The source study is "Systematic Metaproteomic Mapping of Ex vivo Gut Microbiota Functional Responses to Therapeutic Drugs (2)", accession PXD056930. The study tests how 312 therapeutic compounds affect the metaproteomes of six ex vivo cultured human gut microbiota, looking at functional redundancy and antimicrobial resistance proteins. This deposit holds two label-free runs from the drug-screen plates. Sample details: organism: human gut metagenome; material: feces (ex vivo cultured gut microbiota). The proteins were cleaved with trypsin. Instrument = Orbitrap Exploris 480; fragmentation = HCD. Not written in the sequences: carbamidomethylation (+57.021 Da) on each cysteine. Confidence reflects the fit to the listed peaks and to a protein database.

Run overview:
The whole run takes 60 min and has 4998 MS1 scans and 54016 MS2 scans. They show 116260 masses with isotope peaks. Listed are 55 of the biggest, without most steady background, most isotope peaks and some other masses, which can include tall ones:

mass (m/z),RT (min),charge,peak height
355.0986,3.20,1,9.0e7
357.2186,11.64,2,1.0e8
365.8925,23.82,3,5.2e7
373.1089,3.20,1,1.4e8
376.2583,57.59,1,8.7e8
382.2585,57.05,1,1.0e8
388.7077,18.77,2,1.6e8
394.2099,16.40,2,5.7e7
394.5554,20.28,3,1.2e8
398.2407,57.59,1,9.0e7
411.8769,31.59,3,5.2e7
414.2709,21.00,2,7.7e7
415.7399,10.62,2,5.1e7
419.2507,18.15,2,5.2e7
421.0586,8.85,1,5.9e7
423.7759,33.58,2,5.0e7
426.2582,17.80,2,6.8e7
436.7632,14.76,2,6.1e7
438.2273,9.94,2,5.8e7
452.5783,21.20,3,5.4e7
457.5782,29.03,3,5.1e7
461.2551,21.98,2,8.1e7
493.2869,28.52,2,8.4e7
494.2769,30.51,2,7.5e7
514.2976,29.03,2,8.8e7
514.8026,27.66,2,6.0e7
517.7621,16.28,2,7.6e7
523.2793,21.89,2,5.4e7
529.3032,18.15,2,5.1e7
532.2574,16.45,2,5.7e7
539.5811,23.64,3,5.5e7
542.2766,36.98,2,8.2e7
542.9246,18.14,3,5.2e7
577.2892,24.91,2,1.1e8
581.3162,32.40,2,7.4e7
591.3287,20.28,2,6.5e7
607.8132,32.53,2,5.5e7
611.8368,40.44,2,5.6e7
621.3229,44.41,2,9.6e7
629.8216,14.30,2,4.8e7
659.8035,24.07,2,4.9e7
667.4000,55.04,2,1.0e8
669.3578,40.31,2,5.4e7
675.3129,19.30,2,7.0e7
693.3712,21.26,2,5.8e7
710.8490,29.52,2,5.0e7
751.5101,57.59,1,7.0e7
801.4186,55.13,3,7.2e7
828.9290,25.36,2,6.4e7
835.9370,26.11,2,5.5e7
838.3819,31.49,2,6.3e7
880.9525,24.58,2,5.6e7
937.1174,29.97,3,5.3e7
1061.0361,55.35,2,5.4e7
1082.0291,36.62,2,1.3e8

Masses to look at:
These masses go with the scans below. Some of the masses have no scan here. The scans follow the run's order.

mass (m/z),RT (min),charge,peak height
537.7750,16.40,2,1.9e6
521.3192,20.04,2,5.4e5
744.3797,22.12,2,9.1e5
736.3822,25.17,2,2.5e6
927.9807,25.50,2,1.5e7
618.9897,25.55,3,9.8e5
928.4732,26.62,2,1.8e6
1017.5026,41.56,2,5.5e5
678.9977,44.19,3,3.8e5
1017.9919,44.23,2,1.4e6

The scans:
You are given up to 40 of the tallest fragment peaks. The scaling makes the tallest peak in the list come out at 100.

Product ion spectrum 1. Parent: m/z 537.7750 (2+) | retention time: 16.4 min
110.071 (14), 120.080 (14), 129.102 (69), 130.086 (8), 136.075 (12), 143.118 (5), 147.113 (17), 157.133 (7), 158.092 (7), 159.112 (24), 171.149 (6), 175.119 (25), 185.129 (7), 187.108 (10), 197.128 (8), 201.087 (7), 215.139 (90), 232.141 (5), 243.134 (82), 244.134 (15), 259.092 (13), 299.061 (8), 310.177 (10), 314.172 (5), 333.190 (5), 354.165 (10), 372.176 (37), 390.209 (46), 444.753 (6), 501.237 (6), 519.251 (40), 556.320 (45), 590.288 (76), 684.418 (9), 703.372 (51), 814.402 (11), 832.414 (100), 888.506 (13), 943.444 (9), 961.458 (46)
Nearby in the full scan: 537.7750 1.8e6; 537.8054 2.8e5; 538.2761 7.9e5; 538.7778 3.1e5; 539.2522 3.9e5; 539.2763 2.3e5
Matched peaks:
175.119 → y1
232.141 → y2
333.190 → y3
390.209 → y4
519.251 → y5
590.288 → y6
703.372 → y7
832.414 → y8
961.458 → y9
243.134 → b2
372.176 → b3
158.092 → y1-NH3
501.237 → y5-H2O
814.402 → y8-H2O
943.444 → y9-H2O
354.165 → b3-H2O
215.139 → a2
157.133 → int(LA-CO)
185.129 → int(LA)
201.087 → int(AE)
259.092 → int(EE)
314.172 → int(ELA)
ID: IEELAEGTGR
Probability correct: 99%

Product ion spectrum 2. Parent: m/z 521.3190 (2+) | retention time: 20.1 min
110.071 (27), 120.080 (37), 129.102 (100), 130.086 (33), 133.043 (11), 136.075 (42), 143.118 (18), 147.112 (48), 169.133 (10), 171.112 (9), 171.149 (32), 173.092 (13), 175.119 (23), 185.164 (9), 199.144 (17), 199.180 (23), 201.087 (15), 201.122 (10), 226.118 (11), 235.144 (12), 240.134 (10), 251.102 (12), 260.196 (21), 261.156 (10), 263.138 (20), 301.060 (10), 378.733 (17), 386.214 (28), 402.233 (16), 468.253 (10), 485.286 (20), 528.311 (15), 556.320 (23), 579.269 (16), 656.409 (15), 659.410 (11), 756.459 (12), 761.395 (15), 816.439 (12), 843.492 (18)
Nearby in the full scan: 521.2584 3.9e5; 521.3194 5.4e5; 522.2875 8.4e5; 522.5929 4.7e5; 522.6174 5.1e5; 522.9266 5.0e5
Matched peaks:
147.112 → y1
659.410 → y7
756.459 → y8
378.733 → y8++
843.492 → y9
199.144 → b2
129.102 → y1-H2O
130.086 → y1-NH3
171.149 → a2
240.134 → int(PAA)
ID: VVSPAAGTIVK
Probability correct: 85%

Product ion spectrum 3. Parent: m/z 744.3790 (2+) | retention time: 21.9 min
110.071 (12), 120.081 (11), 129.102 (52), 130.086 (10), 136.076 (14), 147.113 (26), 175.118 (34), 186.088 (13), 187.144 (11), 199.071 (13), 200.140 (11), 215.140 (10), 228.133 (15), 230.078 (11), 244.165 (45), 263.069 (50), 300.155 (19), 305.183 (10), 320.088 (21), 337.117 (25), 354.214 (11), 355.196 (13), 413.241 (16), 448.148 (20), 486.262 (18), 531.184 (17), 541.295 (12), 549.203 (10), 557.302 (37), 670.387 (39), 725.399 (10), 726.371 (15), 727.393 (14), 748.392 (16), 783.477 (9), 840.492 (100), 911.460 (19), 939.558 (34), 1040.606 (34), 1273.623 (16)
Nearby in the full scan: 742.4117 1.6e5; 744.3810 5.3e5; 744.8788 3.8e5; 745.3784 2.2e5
Matched peaks:
147.113 → y1
244.165 → y2
486.262 → y4
557.302 → y5
670.387 → y6
783.477 → y7
840.492 → y8
939.558 → y9
1040.606 → y10
263.069 → b2
320.088 → b3
448.148 → b4
549.203 → b5
129.102 → y1-H2O
130.086 → y1-NH3
354.214 → y3-H2O
355.196 → y3-NH3
199.071 → b2-CH4SO
531.184 → b5-H2O
186.088 → int(GQ)
ID: M[Oxidation]DGQTVGIIANQPK
Probability correct: 99%

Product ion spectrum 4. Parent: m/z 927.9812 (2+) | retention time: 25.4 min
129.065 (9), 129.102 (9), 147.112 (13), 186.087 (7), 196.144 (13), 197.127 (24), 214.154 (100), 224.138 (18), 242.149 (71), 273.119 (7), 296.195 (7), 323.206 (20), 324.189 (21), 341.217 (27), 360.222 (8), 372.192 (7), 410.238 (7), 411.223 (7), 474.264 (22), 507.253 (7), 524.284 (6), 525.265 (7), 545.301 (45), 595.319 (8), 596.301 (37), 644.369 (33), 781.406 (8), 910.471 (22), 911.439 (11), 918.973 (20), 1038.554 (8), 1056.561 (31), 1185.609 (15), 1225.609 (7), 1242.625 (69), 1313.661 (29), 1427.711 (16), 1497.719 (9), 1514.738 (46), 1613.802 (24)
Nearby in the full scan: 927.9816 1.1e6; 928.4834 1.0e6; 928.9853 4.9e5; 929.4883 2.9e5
Matched peaks:
147.112 → y1
360.222 → y3
474.264 → y4
545.301 → y5
644.369 → y6
1056.561 → y10
1185.609 → y11
1242.625 → y12
1313.661 → y13
1427.711 → y14
1514.738 → y15
1613.802 → y16
242.149 → b2
341.217 → b3
129.102 → y1-H2O
1038.554 → y10-H2O
1225.609 → y12-NH3
1497.719 → y15-NH3
224.138 → b2-H2O
323.206 → b3-H2O
324.189 → b3-NH3
410.238 → b4-H2O
411.223 → b4-NH3
524.284 → b5-H2O
525.265 → b5-NH3
595.319 → b6-H2O
596.301 → b6-NH3
214.154 → a2
918.973 → p-H2O++
129.065 → int(AG)
186.087 → int(NA)
273.119 → int(SNA)
ID: QIVSNAGEEPSVVANNVK
Probability correct: 99%

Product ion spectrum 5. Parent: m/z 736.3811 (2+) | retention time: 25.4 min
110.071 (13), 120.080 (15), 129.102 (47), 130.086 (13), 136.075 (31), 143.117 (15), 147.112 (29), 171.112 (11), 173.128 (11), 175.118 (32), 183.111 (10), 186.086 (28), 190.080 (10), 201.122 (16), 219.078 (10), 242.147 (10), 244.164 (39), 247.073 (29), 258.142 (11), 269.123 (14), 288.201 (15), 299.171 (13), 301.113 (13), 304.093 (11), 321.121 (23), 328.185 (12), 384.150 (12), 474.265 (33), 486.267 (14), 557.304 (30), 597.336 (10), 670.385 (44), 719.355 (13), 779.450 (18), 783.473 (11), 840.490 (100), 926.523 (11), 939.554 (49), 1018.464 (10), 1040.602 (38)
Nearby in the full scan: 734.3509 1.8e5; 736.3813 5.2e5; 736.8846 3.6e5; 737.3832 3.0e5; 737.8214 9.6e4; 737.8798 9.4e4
Compared with scan 3, this peptide measures about 16.00 Da lighter. The peaks in common include that scan's y2, y4, y5, y6, y7, y8, y9 and y10. Moved by the same mass: scan 3's b2 to 247.073, b3 to 304.093.
Matched peaks:
147.112 → y1
244.164 → y2
486.267 → y4
557.304 → y5
670.385 → y6
783.473 → y7
840.490 → y8
939.554 → y9
1040.602 → y10
247.073 → b2
304.093 → b3
129.102 → y1-H2O
130.086 → y1-NH3
219.078 → a2
143.117 → int(GI-CO)
171.112 → int(GI)
173.128 → int(TV-CO)
183.111 → int(TV-H2O)
186.086 → int(GQ)
201.122 → int(TV)
258.142 → int(TVG)
299.171 → int(IAN)
301.113 → int(DGQ)
ID: MDGQTVGIIANQPK
Probability correct: 99%

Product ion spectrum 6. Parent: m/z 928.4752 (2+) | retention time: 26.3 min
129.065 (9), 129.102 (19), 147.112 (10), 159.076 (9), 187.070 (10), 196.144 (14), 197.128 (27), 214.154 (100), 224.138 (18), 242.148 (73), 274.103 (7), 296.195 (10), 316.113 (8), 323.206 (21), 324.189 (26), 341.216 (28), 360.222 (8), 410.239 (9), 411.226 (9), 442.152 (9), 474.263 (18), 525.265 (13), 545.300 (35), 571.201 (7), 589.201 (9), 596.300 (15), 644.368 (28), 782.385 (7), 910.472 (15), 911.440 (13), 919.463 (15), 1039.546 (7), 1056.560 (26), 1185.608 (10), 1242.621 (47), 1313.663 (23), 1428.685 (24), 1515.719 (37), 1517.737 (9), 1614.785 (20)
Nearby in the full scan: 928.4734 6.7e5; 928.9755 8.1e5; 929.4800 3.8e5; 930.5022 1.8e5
Relative to scan 4, the neutral mass is about 0.99 Da heavier. Shared peaks include that scan's y3, y4, y5, y6, y10, y11, y12 and y13. Moved by the same mass: scan 4's y14 to 1428.685, y15 to 1515.719, y16 to 1614.785.
Matched peaks:
147.112 → y1
360.222 → y3
474.263 → y4
545.300 → y5
644.368 → y6
1056.560 → y10
1185.608 → y11
1242.621 → y12
1313.663 → y13
1428.685 → y14
1515.719 → y15
1614.785 → y16
242.148 → b2
341.216 → b3
129.102 → y1-H2O
224.138 → b2-H2O
323.206 → b3-H2O
324.189 → b3-NH3
410.239 → b4-H2O
525.265 → b5-H2O
596.300 → b6-H2O
214.154 → a2
919.463 → p-H2O++
129.065 → int(AG)
159.076 → int(N[Deamidated]A-CO)
187.070 → int(N[Deamidated]A)
274.103 → int(SN[Deamidated]A)
316.113 → int(GEE)
ID: QIVSN[Deamidated]AGEEPSVVANNVK
Probability correct: 99%

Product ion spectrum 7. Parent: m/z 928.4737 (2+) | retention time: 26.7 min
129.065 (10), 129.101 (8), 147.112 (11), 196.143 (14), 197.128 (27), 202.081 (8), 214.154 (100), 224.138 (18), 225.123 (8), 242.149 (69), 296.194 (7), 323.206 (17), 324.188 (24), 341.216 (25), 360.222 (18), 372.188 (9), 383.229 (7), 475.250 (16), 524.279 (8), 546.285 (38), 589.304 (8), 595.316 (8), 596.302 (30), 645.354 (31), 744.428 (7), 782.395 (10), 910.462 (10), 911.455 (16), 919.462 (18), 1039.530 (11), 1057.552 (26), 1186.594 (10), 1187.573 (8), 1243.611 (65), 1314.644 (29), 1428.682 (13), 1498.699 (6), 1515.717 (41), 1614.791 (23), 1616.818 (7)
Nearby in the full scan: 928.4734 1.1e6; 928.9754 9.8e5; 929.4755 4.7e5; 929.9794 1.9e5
The same precursor as scan 6 and at about the same time. A modification may sit on another residue here, which would move the fragments between the two sites. Shared peaks include that scan's b2, b3, y1, y3, y14, y15 and y16.
Matched peaks:
147.112 → y1
360.222 → y3
475.250 → y4
546.285 → y5
645.354 → y6
744.428 → y7
1057.552 → y10
1186.594 → y11
1243.611 → y12
1314.644 → y13
1428.682 → y14
1515.717 → y15
1614.791 → y16
242.149 → b2
341.216 → b3
129.101 → y1-H2O
1039.530 → y10-H2O
1498.699 → y15-NH3
224.138 → b2-H2O
225.123 → b2-NH3
323.206 → b3-H2O
324.188 → b3-NH3
524.279 → b5-H2O
595.316 → b6-H2O
596.302 → b6-NH3
214.154 → a2
919.462 → p-H2O++
129.065 → int(AG)
202.081 → int(SN)
372.188 → int(VSNA)
383.229 → int(PSVV)
ID: QIVSNAGEEPSVVAN[Deamidated]NVK
Probability correct: 98%

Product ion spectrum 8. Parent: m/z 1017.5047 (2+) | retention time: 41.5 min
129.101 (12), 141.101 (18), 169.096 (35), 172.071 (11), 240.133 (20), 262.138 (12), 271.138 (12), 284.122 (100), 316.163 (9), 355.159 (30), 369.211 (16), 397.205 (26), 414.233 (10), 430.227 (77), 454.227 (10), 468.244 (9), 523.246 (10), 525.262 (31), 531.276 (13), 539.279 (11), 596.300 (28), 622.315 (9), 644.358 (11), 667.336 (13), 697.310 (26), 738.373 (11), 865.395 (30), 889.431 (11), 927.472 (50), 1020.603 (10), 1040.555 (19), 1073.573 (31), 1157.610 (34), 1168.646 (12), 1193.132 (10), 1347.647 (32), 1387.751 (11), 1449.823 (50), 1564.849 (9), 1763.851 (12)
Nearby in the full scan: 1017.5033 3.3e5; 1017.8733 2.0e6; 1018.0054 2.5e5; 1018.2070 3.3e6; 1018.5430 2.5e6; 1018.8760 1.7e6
Matched peaks:
889.431 → y8
1347.647 → y12
1763.851 → y16
172.071 → b2
271.138 → b3
ID: NGVPFATPVFDGATEEQVR
Probability correct: 60%
Looks chimeric with: AAPADLQAPAPAADVQDPALKLPADLTPADK, 3+, precursor 1017.87. Ions: b3 240.133, y2 262.138, y4 430.227, y5 531.276, b6 539.279, y6 644.358, b7 667.336, b8 738.373, y9 927.472, y10 1040.555, y11 1168.646, y14 1449.823, y15 1564.849

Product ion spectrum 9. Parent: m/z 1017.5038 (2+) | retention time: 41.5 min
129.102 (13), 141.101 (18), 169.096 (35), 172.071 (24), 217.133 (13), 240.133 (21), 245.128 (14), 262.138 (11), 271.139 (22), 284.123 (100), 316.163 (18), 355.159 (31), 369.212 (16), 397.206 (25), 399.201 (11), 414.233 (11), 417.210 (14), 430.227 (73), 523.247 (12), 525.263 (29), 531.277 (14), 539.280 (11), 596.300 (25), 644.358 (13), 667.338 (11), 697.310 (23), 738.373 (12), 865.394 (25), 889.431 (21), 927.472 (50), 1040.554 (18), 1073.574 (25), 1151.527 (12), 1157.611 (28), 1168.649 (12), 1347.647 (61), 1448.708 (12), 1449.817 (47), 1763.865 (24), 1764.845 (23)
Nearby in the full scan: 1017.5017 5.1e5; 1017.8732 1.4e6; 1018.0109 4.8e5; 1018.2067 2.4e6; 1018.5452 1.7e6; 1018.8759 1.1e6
Matched peaks:
889.431 → y8
1151.527 → y10
1347.647 → y12
1763.865 → y16
172.071 → b2
271.139 → b3
ID: NGVPFATPVFDGATEEQVR
Probability correct: 90%
Looks chimeric with: AAPADLQAPAPAADVQDPALKLPADLTPADK, 3+, precursor 1017.87. Ions: b3 240.133, y2 262.138, y4 430.227, y5 531.277, b6 539.280, y6 644.358, b7 667.338, b8 738.373, y9 927.472, y10 1040.554, y11 1168.649, y14 1449.817

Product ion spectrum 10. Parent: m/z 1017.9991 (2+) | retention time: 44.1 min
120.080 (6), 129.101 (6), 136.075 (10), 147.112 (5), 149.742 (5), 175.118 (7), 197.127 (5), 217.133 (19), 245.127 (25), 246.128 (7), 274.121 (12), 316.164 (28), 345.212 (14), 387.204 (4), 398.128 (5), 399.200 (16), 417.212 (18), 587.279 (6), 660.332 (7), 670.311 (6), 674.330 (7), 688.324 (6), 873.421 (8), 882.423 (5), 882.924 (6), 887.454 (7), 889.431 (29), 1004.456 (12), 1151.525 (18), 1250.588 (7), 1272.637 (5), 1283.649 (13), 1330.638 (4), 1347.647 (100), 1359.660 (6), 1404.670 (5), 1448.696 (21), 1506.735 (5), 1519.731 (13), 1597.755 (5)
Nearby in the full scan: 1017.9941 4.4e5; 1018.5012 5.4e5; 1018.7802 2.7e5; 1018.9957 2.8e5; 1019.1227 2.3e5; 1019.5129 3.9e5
Relative to scan 9, this peptide measures about 0.99 Da heavier. Recurring here: that scan's y8, y10 and y12.
Matched peaks:
175.118 → y1
660.332 → y5
889.431 → y8
1004.456 → y9
1151.525 → y10
1250.588 → y11
1347.647 → y12
674.330 → y12++
1448.696 → y13
1519.731 → y14
882.423 → y16++
587.279 → b6
688.324 → b7
873.421 → y16-H2O++
670.311 → b7-H2O
197.127 → int(VP)
217.133 → int(PF-CO)
245.127 → int(PF)
316.164 → int(PFA)
417.212 → int(PFAT)
120.080 → imm. F
882.924 → y16++ M+1
ID: N[Deamidated]GVPFATPVFDGATEEQVR
Probability correct: 90%

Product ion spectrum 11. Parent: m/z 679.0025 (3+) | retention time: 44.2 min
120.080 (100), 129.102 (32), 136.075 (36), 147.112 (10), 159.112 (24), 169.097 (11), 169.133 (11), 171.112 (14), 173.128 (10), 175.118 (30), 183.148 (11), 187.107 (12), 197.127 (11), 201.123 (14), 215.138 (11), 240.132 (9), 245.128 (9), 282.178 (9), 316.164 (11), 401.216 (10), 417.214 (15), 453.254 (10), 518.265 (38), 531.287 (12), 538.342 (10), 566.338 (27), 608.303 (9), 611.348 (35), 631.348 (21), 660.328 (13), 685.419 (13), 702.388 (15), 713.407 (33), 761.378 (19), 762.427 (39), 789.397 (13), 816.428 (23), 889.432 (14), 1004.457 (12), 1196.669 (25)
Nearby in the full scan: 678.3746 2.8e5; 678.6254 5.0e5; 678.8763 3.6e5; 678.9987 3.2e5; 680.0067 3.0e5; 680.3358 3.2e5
Matched peaks:
175.118 → y1
531.287 → y4
660.328 → y5
761.378 → y6
889.432 → y8
1004.457 → y9
316.164 → int(PFA)
401.216 → int(GVPF)
417.214 → int(PFAT)
120.080 → imm. F
ID: NGVPFATPVFDGATEEQVR at M+1
Probability correct: 75%
Alternatives: N[Deamidated]GVPFATPVFDGATEEQVR - 10%

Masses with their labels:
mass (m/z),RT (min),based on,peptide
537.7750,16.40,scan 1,IEELAEGTGR
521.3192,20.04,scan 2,VVSPAAGTIVK
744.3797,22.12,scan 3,M[Oxidation]DGQTVGIIANQPK
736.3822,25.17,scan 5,MDGQTVGIIANQPK
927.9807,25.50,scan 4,QIVSNAGEEPSVVANNVK
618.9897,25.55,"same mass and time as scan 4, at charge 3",QIVSNAGEEPSVVANNVK
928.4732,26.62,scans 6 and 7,QIVSN[Deamidated]AGEEPSVVANNVK
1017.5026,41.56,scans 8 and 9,NGVPFATPVFDGATEEQVR
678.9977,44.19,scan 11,NGVPFATPVFDGATEEQVR at M+1 (uncertain)
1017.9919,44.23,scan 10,N[Deamidated]GVPFATPVFDGATEEQVR